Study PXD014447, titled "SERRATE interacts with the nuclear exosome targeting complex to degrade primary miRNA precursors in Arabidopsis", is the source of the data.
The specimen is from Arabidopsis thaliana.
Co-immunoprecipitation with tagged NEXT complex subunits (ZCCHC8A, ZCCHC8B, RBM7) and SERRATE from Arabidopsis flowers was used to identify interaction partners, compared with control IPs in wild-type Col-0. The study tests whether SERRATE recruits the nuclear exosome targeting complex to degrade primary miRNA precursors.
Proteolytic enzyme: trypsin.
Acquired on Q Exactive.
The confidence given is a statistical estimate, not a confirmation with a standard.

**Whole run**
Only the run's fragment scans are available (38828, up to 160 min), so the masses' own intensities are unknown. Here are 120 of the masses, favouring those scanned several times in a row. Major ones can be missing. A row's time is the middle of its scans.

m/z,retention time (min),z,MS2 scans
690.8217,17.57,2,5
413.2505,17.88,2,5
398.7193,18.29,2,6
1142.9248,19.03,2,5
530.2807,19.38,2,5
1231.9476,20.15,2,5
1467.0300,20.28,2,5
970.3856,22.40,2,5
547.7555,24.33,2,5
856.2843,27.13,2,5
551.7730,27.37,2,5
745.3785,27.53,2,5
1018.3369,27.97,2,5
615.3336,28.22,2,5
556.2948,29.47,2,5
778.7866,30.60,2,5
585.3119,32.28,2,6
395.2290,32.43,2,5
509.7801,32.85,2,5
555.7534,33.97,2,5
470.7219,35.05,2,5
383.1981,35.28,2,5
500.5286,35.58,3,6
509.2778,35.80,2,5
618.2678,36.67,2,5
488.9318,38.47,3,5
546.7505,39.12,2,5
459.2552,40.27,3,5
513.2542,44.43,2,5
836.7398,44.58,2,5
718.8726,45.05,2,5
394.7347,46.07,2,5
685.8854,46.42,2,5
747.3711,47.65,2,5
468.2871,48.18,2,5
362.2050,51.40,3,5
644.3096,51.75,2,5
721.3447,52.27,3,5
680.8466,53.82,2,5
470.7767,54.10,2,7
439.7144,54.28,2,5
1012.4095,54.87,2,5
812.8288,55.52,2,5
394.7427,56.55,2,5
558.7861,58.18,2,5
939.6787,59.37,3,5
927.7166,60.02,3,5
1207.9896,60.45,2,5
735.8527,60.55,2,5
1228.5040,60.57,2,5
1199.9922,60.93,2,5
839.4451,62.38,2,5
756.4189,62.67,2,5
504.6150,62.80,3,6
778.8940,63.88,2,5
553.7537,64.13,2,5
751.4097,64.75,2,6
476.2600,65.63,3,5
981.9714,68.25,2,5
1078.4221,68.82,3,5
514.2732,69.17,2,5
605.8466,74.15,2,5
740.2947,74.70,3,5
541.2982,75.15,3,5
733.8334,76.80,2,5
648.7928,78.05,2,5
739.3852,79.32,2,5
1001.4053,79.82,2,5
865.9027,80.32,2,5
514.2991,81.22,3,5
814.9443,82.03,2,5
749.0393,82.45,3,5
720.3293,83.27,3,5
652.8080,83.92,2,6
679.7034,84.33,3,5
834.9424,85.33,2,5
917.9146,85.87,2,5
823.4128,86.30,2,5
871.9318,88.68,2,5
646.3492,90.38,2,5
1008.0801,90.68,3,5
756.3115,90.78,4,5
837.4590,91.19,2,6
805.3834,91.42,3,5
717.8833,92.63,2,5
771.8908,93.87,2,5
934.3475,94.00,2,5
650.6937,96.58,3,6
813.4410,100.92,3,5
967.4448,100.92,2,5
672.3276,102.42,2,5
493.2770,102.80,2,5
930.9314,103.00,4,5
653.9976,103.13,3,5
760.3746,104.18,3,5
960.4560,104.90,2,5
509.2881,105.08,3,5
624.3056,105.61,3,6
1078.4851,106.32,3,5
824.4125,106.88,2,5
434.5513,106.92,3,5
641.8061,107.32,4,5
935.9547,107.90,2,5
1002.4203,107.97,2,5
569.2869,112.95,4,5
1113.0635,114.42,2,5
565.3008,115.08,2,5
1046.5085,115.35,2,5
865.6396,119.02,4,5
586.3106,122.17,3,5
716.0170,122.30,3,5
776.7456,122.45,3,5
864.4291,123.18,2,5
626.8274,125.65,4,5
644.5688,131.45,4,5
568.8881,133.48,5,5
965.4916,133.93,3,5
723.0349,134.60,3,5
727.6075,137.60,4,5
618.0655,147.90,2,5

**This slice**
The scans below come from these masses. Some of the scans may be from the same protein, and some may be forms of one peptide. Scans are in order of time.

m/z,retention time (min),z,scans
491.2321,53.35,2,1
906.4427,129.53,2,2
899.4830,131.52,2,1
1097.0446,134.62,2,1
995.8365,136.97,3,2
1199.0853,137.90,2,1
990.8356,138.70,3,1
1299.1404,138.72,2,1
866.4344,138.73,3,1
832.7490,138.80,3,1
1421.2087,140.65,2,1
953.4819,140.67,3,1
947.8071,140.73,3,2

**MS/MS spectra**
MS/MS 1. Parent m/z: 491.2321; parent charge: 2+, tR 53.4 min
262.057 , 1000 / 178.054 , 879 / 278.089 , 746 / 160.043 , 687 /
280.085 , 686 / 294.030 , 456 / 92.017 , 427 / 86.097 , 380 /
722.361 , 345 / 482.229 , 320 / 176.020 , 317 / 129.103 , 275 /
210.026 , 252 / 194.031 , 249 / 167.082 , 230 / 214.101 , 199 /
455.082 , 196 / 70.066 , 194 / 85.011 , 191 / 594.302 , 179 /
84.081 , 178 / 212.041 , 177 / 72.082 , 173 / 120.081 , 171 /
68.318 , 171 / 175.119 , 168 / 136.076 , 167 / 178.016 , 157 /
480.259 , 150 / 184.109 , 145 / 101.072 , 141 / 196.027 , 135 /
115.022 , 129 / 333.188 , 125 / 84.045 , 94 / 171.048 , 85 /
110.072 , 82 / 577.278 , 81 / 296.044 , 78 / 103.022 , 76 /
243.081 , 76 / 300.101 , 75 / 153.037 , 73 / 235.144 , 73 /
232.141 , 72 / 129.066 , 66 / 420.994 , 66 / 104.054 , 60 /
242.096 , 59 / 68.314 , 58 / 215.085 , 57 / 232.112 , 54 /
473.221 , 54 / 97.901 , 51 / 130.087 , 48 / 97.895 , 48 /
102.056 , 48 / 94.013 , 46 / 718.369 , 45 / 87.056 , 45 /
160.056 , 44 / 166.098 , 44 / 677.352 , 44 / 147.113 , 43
Peptide call: QMGANFTGR
Assignment confidence: secure, 99%
Other candidates: nothing close
Source protein: RRM domain-containing protein (AN1_LOCUS1429, A0A654EBF5)
Marked peaks: 175.119: y1 +R, 232.141: y2 +G, 333.188: y3 +T, 480.259: y4 +F, 594.302: y5 +N, 722.361: y7 +GA, 577.278: y5-NH3, 242.096: b2-H2O, 243.081: b2-NH3, 300.101: b3-NH3, 101.072: a1, 232.112: a2, 482.229: precursor-H2O(2+), 84.045: immonium Q-NH3, 87.056: immonium N, 104.054: immonium M, 120.081: immonium F

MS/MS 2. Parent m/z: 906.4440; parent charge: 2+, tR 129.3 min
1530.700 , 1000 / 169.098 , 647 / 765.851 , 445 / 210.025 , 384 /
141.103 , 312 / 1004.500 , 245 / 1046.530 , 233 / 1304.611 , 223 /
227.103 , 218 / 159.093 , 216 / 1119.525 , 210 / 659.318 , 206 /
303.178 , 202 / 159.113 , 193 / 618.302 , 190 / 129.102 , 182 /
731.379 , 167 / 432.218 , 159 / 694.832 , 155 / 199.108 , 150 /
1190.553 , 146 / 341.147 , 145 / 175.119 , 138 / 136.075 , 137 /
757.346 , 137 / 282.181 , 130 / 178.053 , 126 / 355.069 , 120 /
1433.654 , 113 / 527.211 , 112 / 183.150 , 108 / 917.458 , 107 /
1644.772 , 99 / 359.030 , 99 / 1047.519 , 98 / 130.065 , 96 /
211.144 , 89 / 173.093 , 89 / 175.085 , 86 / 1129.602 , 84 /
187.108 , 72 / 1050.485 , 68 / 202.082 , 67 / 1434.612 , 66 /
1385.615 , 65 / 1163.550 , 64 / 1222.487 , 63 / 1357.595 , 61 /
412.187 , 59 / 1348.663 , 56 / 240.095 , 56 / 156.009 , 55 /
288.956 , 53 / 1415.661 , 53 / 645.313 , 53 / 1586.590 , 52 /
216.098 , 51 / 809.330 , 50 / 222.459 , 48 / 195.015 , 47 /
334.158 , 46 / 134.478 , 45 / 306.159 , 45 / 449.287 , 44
Peptide call: APIPENADSWLWEQR
Assignment confidence: secure, 99%
Other candidates: nothing close
Source protein: CCHC-type domain-containing protein (A0MEE9)
Marked peaks: 175.119: y1 +R, 303.178: y2 +Q, 432.218: y3 +E, 618.302: y4 +W, 731.379: y5 +L, 917.458: y6 +W, 1004.500: y7 +S, 1119.525: y8 +D, 1190.553: y9 +A, 1304.611: y10 +N, 1433.654: y11 +E, 1530.700: y12 +P, 765.851: y12(2+), 169.098: b2 +AP, 282.181: b3 +I, 1415.661: y11-H2O, 757.346: y12-NH3(2+), 141.103: a2, 183.150: internal PI-CO, 199.108: internal PE-CO, 211.144: internal PI, 227.103: internal PE, 341.147: internal PEN, 527.211: internal PENAD, 159.093: immonium W

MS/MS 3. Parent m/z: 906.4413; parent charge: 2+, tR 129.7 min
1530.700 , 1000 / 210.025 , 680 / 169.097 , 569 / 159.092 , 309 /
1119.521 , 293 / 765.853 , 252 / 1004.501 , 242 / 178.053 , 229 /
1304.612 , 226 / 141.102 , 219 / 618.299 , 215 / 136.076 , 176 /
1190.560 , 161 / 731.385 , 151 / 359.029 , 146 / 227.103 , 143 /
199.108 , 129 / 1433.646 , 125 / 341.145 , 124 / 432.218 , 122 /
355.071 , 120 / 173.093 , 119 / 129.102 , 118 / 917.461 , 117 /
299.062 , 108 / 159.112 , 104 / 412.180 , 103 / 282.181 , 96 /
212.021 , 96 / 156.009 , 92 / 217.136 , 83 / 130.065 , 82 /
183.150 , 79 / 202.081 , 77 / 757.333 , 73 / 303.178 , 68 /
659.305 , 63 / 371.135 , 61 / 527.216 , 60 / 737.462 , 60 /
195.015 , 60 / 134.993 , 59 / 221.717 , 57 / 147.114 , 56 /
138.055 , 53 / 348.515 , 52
Same precursor as scan 2 and at about the same time. Recurring here: scan 2's y6, y7, y8, y9, y10, y11, y12 and y12(2+).
Peptide call: APIPENADSWLWEQR
Assignment confidence: secure, 99%
Other candidates: nothing close
Source protein: CCHC-type domain-containing protein (A0MEE9)
Marked peaks: 303.178: y2 +QR, 432.218: y3 +E, 618.299: y4 +W, 731.385: y5 +L, 917.461: y6 +W, 1004.501: y7 +S, 1119.521: y8 +D, 1190.560: y9 +A, 1304.612: y10 +N, 1433.646: y11 +E, 1530.700: y12 +P, 765.853: y12(2+), 169.097: b2 +AP, 282.181: b3 +I, 757.333: y12-NH3(2+), 141.102: a2, 199.108: internal PE-CO, 227.103: internal PE, 341.145: internal PEN, 159.092: immonium W

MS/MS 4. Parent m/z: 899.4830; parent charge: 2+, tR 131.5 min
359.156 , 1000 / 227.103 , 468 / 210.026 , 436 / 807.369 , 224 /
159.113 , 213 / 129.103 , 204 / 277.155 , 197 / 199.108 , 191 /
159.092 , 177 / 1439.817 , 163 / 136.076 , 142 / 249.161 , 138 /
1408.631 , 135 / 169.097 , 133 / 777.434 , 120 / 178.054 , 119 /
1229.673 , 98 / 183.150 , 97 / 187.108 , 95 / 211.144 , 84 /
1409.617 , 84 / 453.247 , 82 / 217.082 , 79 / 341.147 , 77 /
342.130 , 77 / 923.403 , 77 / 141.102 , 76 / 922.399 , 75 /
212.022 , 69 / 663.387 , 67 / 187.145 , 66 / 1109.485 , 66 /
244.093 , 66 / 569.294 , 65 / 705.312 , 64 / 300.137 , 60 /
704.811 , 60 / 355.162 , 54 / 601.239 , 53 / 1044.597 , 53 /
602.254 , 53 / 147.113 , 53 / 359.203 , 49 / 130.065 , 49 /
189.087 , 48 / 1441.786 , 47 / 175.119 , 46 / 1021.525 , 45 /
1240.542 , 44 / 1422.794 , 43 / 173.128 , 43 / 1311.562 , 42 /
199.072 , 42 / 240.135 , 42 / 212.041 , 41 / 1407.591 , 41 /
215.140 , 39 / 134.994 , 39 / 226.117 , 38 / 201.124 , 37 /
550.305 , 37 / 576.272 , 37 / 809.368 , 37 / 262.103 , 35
Peptide call: KIMTVGFPGINAPIPEN
Assignment confidence: probable, 85%
Other candidates: nothing close
Source protein: CCHC-type domain-containing protein (A0MEE9)
Marked peaks: 262.103: y2 +EN, 359.156: y3 +P, 569.294: y5 +PI, 1021.525: y10, 777.434: b7, 1044.597: b10 +PGI, 1229.673: b12 +NA, 1439.817: b14 +PI, 244.093: y2-H2O, 341.147: y3-H2O, 342.130: y3-NH3, 1422.794: b14-NH3, 453.247: internal PGINA

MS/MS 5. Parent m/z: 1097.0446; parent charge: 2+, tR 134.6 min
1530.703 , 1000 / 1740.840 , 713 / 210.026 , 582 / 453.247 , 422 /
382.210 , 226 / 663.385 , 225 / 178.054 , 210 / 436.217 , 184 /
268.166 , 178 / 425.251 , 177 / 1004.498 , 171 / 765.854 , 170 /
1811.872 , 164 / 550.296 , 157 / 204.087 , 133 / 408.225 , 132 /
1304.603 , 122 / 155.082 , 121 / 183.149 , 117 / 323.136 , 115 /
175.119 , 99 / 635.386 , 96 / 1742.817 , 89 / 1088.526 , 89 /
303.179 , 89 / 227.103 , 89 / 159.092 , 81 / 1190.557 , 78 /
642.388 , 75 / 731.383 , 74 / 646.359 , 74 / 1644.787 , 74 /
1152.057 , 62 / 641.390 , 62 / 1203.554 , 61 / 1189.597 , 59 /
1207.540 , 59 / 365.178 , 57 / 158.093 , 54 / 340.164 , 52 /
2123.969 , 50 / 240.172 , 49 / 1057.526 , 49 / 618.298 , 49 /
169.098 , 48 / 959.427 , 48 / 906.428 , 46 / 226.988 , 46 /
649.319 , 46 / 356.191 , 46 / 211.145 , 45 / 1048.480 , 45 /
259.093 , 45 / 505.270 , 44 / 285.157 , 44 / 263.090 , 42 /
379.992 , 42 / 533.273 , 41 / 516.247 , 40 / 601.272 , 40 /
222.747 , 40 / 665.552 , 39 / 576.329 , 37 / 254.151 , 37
Compared with scan 2, this peptide measures about 381.20 Da heavier. Recurring here: scan 2's y2, y4, y5, y7, y9, y10, y12 and y12(2+). Shifted by that mass: that scan's b2 to 550.296 (b6 here), b3 to 663.385 (b7 here).
Peptide call: PGINAPIPENADSWLWEQR
Assignment confidence: secure, 99%
Other candidates: nothing close
Source protein: CCHC-type domain-containing protein (A0MEE9)
Marked peaks: 175.119: y1 +R, 303.179: y2 +Q, 618.298: y4 +WE, 731.383: y5 +L, 1004.498: y7 +SW, 1190.557: y9 +AD, 1304.603: y10 +N, 1530.703: y12 +PE, 765.854: y12(2+), 1740.840: y14 +PI, 1811.872: y15 +A, 155.082: b2 +PG, 268.166: b3 +I, 382.210: b4 +N, 453.247: b5 +A, 550.296: b6 +P, 663.385: b7 +I, 1189.597: b12, 158.093: y1-NH3, 601.272: y4-NH3, 365.178: b4-NH3, 436.217: b5-NH3, 533.273: b6-NH3, 646.359: b7-NH3, 1057.526: b11-NH3, 240.172: a3, 425.251: a5, 635.386: a7, 1088.526: precursor-NH3(2+), 169.098: internal AP, 183.149: internal PI-CO, 211.145: internal PI, 227.103: internal PE, 285.157: internal GIN, 356.191: internal GINA, 159.092: immonium W

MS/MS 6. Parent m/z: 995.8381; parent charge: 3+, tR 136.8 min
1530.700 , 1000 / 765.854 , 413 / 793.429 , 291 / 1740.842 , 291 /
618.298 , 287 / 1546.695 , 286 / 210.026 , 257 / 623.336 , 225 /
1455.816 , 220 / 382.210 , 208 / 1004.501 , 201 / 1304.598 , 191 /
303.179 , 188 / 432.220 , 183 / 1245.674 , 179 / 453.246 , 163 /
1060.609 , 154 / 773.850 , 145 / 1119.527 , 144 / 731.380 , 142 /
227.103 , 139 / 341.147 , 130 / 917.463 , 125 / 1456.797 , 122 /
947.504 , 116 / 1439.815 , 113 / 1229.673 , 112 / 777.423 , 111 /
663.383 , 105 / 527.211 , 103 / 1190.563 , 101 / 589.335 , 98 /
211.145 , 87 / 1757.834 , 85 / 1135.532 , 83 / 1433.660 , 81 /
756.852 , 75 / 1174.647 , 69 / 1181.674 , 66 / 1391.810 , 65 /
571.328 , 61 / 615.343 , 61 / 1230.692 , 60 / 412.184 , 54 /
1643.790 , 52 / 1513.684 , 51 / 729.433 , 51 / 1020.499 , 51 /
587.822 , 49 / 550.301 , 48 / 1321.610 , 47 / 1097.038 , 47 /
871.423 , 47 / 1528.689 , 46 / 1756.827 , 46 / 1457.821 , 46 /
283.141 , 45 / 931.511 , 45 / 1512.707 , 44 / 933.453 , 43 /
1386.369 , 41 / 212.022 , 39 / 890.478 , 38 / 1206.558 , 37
Compared with scan 5, the neutral mass is about 792.42 Da heavier. Recurring here: that scan's y4, y5, y7, y9, y10, y12, y12(2+) and y14. Shifted by that mass: scan 5's b2 to 947.504 (b9 here), b4 to 1174.647 (b11 here), b5 to 1245.674 (b12 here), b7 to 1455.816 (b14 here).
Peptide call: KIM[+15.9949]TVGFPGINAPIPENADSWLWEQR
Assignment confidence: secure, 99%
Other candidates: nothing close
Source protein: CCHC-type domain-containing protein (A0MEE9)
Marked peaks: 303.179: y2 +QR, 432.220: y3 +E, 618.298: y4 +W, 731.380: y5 +L, 917.463: y6 +W, 1004.501: y7 +S, 1119.527: y8 +D, 1190.563: y9 +A, 1304.598: y10 +N, 1433.660: y11 +E, 1530.700: y12 +P, 765.854: y12(2+), 1643.790: y13 +I, 1740.842: y14 +P, 1097.038: y19(2+), 589.335: b5, 793.429: b7 +GF, 890.478: b8 +P, 947.504: b9 +G, 1174.647: b11 +IN, 587.822: b11(2+), 1245.674: b12 +A, 623.336: b12(2+), 1455.816: b14 +PI, 1512.707: y12-H2O, 1513.684: y12-NH3, 756.852: y12-H2O(2+), 571.328: b5-H2O, 729.433: b7-CH4SO, 1181.674: b12-CH4SO, 1391.810: b14-CH4SO, 211.145: internal PI, 227.103: internal PE, 283.141: internal NAP, 341.147: internal PEN, 382.210: internal PGIN, 412.184: internal PENA, 453.246: internal PGINA, 527.211: internal PENAD, 550.301: internal PGINAP

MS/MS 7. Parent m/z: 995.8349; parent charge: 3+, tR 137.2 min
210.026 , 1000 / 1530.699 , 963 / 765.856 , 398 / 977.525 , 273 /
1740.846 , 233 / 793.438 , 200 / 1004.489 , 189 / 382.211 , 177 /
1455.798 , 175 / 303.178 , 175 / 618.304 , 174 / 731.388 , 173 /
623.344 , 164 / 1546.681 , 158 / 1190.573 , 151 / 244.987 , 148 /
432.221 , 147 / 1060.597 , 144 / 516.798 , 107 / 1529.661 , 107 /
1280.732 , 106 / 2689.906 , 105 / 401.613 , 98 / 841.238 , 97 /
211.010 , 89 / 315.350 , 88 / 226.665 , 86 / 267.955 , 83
Same precursor as scan 6 and at about the same time. Shared peaks include scan 6's y3, y4, y5, y7, y9, y12, y12(2+) and y14.
Peptide call: KIM[+15.9949]TVGFPGINAPIPENADSWLWEQR
Assignment confidence: probable, 90%
Other candidates: nothing close
Source protein: CCHC-type domain-containing protein (A0MEE9)
Marked peaks: 303.178: y2 +QR, 432.221: y3 +E, 618.304: y4 +W, 731.388: y5 +L, 1004.489: y7 +SW, 1190.573: y9 +AD, 1530.699: y12 +PEN, 765.856: y12(2+), 1740.846: y14 +PI, 793.438: b7, 1060.597: b10 +PGI, 623.344: b12(2+) +NA, 1455.798: b14 +PI, 382.211: internal PGIN

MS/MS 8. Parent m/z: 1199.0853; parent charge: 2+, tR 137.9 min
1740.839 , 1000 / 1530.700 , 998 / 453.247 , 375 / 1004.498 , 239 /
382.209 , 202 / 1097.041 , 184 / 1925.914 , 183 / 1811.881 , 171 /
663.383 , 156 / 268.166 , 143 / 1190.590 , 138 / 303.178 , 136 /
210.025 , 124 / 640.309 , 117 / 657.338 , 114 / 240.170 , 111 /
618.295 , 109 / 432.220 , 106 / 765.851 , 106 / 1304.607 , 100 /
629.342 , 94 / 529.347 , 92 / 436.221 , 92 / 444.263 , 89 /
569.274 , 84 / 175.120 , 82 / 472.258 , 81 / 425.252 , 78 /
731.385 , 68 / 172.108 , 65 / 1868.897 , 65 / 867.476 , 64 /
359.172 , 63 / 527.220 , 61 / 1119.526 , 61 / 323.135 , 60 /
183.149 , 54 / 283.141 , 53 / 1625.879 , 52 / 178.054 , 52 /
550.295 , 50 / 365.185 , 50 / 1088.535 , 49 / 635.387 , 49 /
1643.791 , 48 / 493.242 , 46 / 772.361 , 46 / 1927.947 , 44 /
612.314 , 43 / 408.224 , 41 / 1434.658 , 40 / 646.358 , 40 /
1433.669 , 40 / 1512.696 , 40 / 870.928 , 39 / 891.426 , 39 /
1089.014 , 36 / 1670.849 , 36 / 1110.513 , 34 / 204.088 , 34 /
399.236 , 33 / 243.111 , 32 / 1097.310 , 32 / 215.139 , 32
Against scan 5, this peptide measures about 204.08 Da heavier. Recurring here: scan 5's y4, y5, y7, y10, y12, y12(2+), y14 and y15. Shifted by that mass: that scan's b2 to 359.172 (b4 here), b3 to 472.258 (b5 here), b5 to 657.338 (b7 here), b7 to 867.476 (b9 here).
Peptide call: GFPGINAPIPENADSWLWEQR
Assignment confidence: secure, 99%
Other candidates: nothing close
Source protein: CCHC-type domain-containing protein (A0MEE9)
Marked peaks: 175.120: y1 +R, 303.178: y2 +Q, 432.220: y3 +E, 618.295: y4 +W, 731.385: y5 +L, 1004.498: y7 +SW, 1119.526: y8 +D, 1304.607: y10 +NA, 1530.700: y12 +PE, 765.851: y12(2+), 1643.791: y13 +I, 1740.839: y14 +P, 870.928: y14(2+), 1811.881: y15 +A, 1925.914: y16 +N, 1097.041: y19(2+) +PGI, 359.172: b4, 472.258: b5 +I, 657.338: b7 +NA, 867.476: b9 +PI, 1512.696: y12-H2O, 1088.535: y19-NH3(2+), 569.274: b6-NH3, 640.309: b7-NH3, 444.263: a5, 629.342: a7, 268.166: internal PGI, 283.141: internal NAP, 382.209: internal PGIN, 453.247: internal PGINA

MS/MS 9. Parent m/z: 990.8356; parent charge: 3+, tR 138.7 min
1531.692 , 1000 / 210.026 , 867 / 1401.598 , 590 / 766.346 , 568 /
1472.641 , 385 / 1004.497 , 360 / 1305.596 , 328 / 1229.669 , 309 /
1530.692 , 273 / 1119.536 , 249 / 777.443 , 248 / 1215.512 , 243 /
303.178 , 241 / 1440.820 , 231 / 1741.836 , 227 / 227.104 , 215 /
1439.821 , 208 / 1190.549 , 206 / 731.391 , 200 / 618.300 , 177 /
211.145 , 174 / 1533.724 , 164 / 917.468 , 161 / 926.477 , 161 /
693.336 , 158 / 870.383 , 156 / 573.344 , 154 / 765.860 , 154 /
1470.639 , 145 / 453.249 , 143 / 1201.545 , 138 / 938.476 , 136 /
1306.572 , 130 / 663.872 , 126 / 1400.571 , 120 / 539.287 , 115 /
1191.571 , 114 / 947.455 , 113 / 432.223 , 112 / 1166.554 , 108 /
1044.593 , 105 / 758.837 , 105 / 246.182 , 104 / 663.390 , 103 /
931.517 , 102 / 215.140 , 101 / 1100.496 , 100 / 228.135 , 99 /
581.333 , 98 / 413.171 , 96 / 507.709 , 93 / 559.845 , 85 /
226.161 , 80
Compared with scan 7, this peptide measures about 15.00 Da lighter. Shared peaks include scan 7's y2, y3, y4, y5, y7 and y9.
Peptide call: KIMTVGFPGINAPIPEN[+0.9840]ADSWLWEQR
Assignment confidence: secure, 98%
Other candidates: nothing close
Source protein: CCHC-type domain-containing protein (A0MEE9)
Marked peaks: 303.178: y2 +QR, 432.223: y3 +E, 618.300: y4 +W, 731.391: y5 +L, 917.468: y6 +W, 1004.497: y7 +S, 1119.536: y8 +D, 1190.549: y9 +A, 1305.596: y10 +N[+0.9840], 1531.692: y12 +PE, 766.346: y12(2+), 1741.836: y14 +PI, 573.344: b5, 777.443: b7 +GF, 931.517: b9 +PG, 1044.593: b10 +I, 1229.669: b12 +NA, 663.872: b13(2+) +P, 1439.821: b14 +I, 926.477: b18(2+), 211.145: internal PI, 227.104: internal PE, 228.135: internal IN, 413.171: internal PEN[+0.9840]A, 453.249: internal PGINA, 1440.820: b14+i

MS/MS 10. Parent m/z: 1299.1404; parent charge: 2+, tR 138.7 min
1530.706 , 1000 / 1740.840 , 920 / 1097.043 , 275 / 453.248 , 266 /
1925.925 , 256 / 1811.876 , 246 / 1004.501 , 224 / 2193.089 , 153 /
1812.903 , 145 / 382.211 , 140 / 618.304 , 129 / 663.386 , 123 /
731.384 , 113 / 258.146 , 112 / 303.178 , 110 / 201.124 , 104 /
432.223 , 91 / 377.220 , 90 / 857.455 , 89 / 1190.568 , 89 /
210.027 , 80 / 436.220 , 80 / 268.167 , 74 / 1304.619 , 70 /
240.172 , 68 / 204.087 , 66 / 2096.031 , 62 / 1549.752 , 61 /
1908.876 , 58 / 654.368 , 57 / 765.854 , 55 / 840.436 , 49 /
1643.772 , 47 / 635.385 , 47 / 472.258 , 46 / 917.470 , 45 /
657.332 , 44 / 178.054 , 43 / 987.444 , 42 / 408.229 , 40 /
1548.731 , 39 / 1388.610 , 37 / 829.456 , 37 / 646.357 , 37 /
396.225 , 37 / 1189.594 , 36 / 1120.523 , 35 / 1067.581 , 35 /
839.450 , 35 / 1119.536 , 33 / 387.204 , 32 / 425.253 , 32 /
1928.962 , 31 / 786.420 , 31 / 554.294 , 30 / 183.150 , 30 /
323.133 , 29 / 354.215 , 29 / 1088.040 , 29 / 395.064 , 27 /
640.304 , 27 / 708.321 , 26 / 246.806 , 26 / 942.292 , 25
Against scan 8, this peptide measures about 200.11 Da heavier. The peaks in common include scan 8's y10, y12, y12(2+), y13, y14, y15, y16 and y19(2+). Moved by the same mass: scan 8's b7 to 857.455 (b9 here), b9 to 1067.581 (b11 here).
Peptide call: TVGFPGINAPIPENADSWLWEQR
Assignment confidence: secure, 99%
Other candidates: nothing close
Source protein: CCHC-type domain-containing protein (A0MEE9)
Marked peaks: 303.178: y2 +QR, 432.223: y3 +E, 618.304: y4 +W, 731.384: y5 +L, 917.470: y6 +W, 1004.501: y7 +S, 1119.536: y8 +D, 1190.568: y9 +A, 1304.619: y10 +N, 1530.706: y12 +PE, 765.854: y12(2+), 1643.772: y13 +I, 1740.840: y14 +P, 1811.876: y15 +A, 1925.925: y16 +N, 2096.031: y18 +GI, 2193.089: y19 +P, 1097.043: y19(2+), 201.124: b2 +TV, 258.146: b3 +G, 786.420: b8, 857.455: b9 +A, 1067.581: b11 +PI, 708.321: y11-H2O(2+), 1908.876: y16-NH3, 1088.040: y19-H2O(2+), 387.204: b4-H2O, 654.368: b7-H2O, 839.450: b9-H2O, 840.436: b9-NH3, 829.456: a9, 268.167: internal PGI, 382.211: internal PGIN, 396.225: internal INAP, 453.248: internal PGINA

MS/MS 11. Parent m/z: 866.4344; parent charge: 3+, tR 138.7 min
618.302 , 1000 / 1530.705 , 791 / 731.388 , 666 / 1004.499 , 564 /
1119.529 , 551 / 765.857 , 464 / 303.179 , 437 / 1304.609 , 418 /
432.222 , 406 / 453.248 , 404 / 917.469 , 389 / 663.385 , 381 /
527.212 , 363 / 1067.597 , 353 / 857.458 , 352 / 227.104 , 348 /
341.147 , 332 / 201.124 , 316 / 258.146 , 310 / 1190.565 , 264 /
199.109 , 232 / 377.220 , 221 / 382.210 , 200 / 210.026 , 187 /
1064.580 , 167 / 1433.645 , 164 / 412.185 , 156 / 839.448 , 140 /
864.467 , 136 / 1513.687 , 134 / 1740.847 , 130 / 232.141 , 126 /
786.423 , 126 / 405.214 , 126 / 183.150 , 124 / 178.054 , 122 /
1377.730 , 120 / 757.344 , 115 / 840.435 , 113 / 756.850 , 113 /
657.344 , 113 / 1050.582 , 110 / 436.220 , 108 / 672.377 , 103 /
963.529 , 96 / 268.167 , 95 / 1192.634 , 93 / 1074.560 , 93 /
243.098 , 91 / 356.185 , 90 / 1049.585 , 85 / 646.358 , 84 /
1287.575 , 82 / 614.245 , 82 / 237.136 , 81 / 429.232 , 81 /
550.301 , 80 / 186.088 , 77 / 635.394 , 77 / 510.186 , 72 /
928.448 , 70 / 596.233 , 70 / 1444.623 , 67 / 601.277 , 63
The same neutral mass as scan 10, at another charge and at about the same time. Shared peaks include that scan's y6, y7, y8, y9, y10, y12, y12(2+) and y14.
Peptide call: TVGFPGINAPIPENADSWLWEQR
Assignment confidence: secure, 99%
Other candidates: nothing close
Source protein: CCHC-type domain-containing protein (A0MEE9)
Marked peaks: 303.179: y2 +QR, 432.222: y3 +E, 618.302: y4 +W, 731.388: y5 +L, 917.469: y6 +W, 1004.499: y7 +S, 1119.529: y8 +D, 1190.565: y9 +A, 1304.609: y10 +N, 1433.645: y11 +E, 1530.705: y12 +P, 765.857: y12(2+), 1740.847: y14 +PI, 201.124: b2 +TV, 258.146: b3 +G, 405.214: b4 +F, 672.377: b7 +PGI, 786.423: b8 +N, 857.458: b9 +A, 1067.597: b11 +PI, 601.277: y4-NH3, 1287.575: y10-NH3, 1513.687: y12-NH3, 756.850: y12-H2O(2+), 757.344: y12-NH3(2+), 839.448: b9-H2O, 840.435: b9-NH3, 1049.585: b11-H2O, 377.220: a4, 186.088: internal NA, 199.109: internal PE-CO, 227.104: internal PE, 268.167: internal PGI, 341.147: internal PEN, 382.210: internal PGIN, 412.185: internal PENA, 453.248: internal PGINA, 527.212: internal PENAD, 550.301: internal PGINAP, 614.245: internal PENADS, 1050.582: b11-H2O+i

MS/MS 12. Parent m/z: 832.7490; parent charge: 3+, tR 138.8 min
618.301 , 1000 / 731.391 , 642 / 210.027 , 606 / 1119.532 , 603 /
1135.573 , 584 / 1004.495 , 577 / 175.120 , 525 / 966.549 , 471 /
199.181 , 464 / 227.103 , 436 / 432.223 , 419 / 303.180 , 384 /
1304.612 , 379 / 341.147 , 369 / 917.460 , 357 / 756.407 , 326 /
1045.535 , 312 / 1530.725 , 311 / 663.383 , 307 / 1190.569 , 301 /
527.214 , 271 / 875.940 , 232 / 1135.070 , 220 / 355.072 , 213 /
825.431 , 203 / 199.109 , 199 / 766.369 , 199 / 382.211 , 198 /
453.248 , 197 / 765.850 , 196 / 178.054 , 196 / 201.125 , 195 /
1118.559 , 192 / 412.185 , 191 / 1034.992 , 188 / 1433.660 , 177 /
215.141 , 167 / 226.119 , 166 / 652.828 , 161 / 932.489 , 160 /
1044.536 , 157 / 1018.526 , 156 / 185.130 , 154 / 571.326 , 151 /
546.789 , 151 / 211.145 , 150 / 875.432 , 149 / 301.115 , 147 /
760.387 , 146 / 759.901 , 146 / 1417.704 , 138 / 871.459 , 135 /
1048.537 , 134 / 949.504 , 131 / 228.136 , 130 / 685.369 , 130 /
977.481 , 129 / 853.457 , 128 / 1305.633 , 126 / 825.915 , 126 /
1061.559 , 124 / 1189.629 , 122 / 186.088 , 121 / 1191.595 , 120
Relative to scan 8, this peptide measures about 99.07 Da heavier. The peaks in common include scan 8's y3, y4, y5, y7, y8, y10, y12 and y12(2+). Moved by the same mass: that scan's b5 to 571.326 (b6 here), b7 to 756.407 (b8 here), b9 to 966.549 (b10 here).
Peptide call: VGFPGINAPIPENADSWLWEQR
Assignment confidence: secure, 99%
Other candidates: nothing close
Source protein: CCHC-type domain-containing protein (A0MEE9)
Marked peaks: 175.120: y1 +R, 303.180: y2 +Q, 432.223: y3 +E, 618.301: y4 +W, 731.391: y5 +L, 917.460: y6 +W, 1004.495: y7 +S, 1119.532: y8 +D, 1190.569: y9 +A, 1304.612: y10 +N, 1433.660: y11 +E, 1530.725: y12 +P, 765.850: y12(2+), 1048.537: y18(2+), 571.326: b6, 685.369: b7 +N, 756.407: b8 +A, 853.457: b9 +P, 966.549: b10 +I, 949.504: b10-NH3, 186.088: internal NA, 199.109: internal PE-CO, 211.145: internal PI, 227.103: internal PE, 228.136: internal IN, 301.115: internal NAD, 341.147: internal PEN, 382.211: internal PGIN, 412.185: internal PENA, 453.248: internal PGINA, 527.214: internal PENAD

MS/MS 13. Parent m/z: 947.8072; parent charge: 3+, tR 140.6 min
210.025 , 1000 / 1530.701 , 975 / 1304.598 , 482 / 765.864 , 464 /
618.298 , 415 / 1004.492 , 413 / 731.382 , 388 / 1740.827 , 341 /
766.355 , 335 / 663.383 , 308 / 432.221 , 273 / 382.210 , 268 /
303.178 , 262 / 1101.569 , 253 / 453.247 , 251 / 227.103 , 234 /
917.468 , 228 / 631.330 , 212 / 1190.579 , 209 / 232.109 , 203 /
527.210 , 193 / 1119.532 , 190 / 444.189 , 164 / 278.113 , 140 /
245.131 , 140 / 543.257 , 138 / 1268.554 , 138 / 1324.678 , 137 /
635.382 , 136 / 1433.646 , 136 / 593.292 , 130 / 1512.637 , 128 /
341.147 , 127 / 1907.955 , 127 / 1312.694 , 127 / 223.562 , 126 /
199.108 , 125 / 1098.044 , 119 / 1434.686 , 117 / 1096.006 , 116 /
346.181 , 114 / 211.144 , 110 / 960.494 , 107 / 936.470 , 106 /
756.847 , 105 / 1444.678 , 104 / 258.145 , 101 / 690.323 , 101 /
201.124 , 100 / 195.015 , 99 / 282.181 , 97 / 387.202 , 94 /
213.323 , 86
Against scan 11, the neutral mass is about 244.12 Da heavier. The peaks in common include scan 11's y7, y8, y9, y10, y11, y12, y12(2+) and y14. Shifted by that mass: that scan's b9 to 1101.569 (b11 here).
Peptide call: IMTVGFPGINAPIPENADSWLWEQR
Assignment confidence: secure, 99%
Other candidates: nothing close
Source protein: CCHC-type domain-containing protein (A0MEE9)
Marked peaks: 303.178: y2 +QR, 432.221: y3 +E, 618.298: y4 +W, 731.382: y5 +L, 917.468: y6 +W, 1004.492: y7 +S, 1119.532: y8 +D, 1190.579: y9 +A, 1304.598: y10 +N, 1433.646: y11 +E, 1530.701: y12 +P, 765.864: y12(2+), 1740.827: y14 +PI, 245.131: b2 +IM, 346.181: b3 +T, 1101.569: b11, 756.847: y12-H2O(2+), 631.330: b6-H2O, 1907.955: b19-NH3, 199.108: internal PE-CO, 201.124: internal TV, 211.144: internal PI, 227.103: internal PE, 258.145: internal TVG, 282.181: internal API, 341.147: internal PEN, 382.210: internal PGIN, 387.202: internal SWL, 444.189: internal WEQ, 453.247: internal PGINA, 527.210: internal PENAD

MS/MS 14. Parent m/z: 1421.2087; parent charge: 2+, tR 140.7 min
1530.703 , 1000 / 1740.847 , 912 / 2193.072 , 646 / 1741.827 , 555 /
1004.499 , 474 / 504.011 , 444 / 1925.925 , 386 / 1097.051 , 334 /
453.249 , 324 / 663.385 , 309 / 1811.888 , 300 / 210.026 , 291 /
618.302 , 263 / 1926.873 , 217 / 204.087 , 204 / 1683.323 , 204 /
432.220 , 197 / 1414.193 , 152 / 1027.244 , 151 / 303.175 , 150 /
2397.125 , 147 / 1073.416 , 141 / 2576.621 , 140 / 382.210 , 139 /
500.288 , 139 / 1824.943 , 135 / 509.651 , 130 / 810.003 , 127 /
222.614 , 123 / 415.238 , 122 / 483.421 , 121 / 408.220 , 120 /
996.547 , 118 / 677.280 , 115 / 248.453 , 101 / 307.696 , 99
The same neutral mass as scan 13, in a different charge state and at about the same time. The peaks in common include that scan's y2, y3, y4, y7, y12 and y14.
Peptide call: IMTVGFPGINAPIPENADSWLWEQR
Assignment confidence: probable, 90%
Other candidates: nothing close
Source protein: CCHC-type domain-containing protein (A0MEE9)
Marked peaks: 303.175: y2 +QR, 432.220: y3 +E, 618.302: y4 +W, 1004.499: y7 +SWL, 1530.703: y12, 1740.847: y14 +PI, 1811.888: y15 +A, 1925.925: y16 +N, 2193.072: y19 +PGI, 1097.051: y19(2+), 2397.125: y21 +GF, 382.210: internal PGIN, 415.238: internal FPGI, 453.249: internal PGINA

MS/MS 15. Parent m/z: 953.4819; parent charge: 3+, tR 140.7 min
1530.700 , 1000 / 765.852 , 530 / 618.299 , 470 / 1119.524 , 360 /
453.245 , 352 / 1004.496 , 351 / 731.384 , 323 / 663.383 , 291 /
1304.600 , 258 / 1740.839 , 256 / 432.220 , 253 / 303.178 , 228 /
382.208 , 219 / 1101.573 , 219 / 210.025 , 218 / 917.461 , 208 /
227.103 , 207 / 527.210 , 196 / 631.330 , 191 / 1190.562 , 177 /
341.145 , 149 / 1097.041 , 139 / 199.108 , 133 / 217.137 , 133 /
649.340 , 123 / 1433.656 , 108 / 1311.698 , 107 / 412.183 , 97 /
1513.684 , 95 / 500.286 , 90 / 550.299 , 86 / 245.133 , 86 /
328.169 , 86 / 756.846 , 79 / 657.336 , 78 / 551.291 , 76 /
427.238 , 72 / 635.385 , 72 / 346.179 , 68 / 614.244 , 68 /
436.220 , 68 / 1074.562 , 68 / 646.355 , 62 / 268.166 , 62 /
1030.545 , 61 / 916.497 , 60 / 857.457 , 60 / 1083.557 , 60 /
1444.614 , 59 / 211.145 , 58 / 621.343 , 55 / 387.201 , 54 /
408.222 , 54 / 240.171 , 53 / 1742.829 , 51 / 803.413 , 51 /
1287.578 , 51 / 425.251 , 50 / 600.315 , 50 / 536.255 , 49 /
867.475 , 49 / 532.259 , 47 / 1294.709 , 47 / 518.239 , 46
Peptide call: IMTVGFPGINAP[+15.9949]IPENADSWLWEQR with an M+1 precursor
Assignment confidence: probable, 90%
Other candidates: nothing close
Source protein: CCHC-type domain-containing protein (A0MEE9)
Marked peaks: 303.178: y2 +QR, 432.220: y3 +E, 618.299: y4 +W, 731.384: y5 +L, 917.461: y6 +W, 1004.496: y7 +S, 1119.524: y8 +D, 1190.562: y9 +A, 1304.600: y10 +N, 1433.656: y11 +E, 1530.700: y12 +P, 765.852: y12(2+), 245.133: b2 +IM, 346.179: b3 +T, 649.340: b6 +VGF, 803.413: b8 +PG, 916.497: b9 +I, 1030.545: b10 +N, 1101.573: b11 +A, 1287.578: y10-NH3, 1513.684: y12-NH3, 756.846: y12-H2O(2+), 328.169: b3-H2O, 427.238: b4-H2O, 631.330: b6-H2O, 1083.557: b11-H2O, 217.137: a2, 621.343: a6, 199.108: internal PE-CO, 211.145: internal IP, 227.103: internal PE, 268.166: internal PGI, 341.145: internal PEN, 382.208: internal PGIN, 387.201: internal SWL, 412.183: internal PENA, 453.245: internal PGINA, 527.210: internal PENAD, 614.244: internal PENADS

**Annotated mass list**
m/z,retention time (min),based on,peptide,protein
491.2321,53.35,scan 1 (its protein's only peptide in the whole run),QMGANFTGR,RRM domain-containing protein (A0A654EBF5) (rests on one peptide)
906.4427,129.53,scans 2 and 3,APIPENADSWLWEQR,CCHC-type domain-containing protein (A0MEE9)
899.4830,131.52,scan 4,KIMTVGFPGINAPIPEN,CCHC-type domain-containing protein (A0MEE9)
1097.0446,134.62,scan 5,PGINAPIPENADSWLWEQR,CCHC-type domain-containing protein (A0MEE9)
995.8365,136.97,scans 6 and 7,KIM[+15.9949]TVGFPGINAPIPENADSWLWEQR,CCHC-type domain-containing protein (A0MEE9)
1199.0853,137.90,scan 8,GFPGINAPIPENADSWLWEQR,CCHC-type domain-containing protein (A0MEE9)
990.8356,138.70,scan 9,KIMTVGFPGINAPIPEN[+0.9840]ADSWLWEQR,CCHC-type domain-containing protein (A0MEE9)
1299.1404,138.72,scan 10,TVGFPGINAPIPENADSWLWEQR,CCHC-type domain-containing protein (A0MEE9)
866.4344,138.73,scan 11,TVGFPGINAPIPENADSWLWEQR,CCHC-type domain-containing protein (A0MEE9)
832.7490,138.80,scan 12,VGFPGINAPIPENADSWLWEQR,CCHC-type domain-containing protein (A0MEE9)
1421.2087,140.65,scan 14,IMTVGFPGINAPIPENADSWLWEQR,CCHC-type domain-containing protein (A0MEE9)
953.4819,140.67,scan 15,IMTVGFPGINAP[+15.9949]IPENADSWLWEQR with an M+1 precursor,CCHC-type domain-containing protein (A0MEE9)
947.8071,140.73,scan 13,IMTVGFPGINAPIPENADSWLWEQR,CCHC-type domain-containing protein (A0MEE9)

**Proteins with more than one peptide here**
- Scans 2, 3, 4, 5, 6, 7, 8, 9, 10, 11, 12, 13, 14 and 15: 8 peptides of CCHC-type domain-containing protein (A0MEE9). These scans cover residues 336-361 of its 406 residues.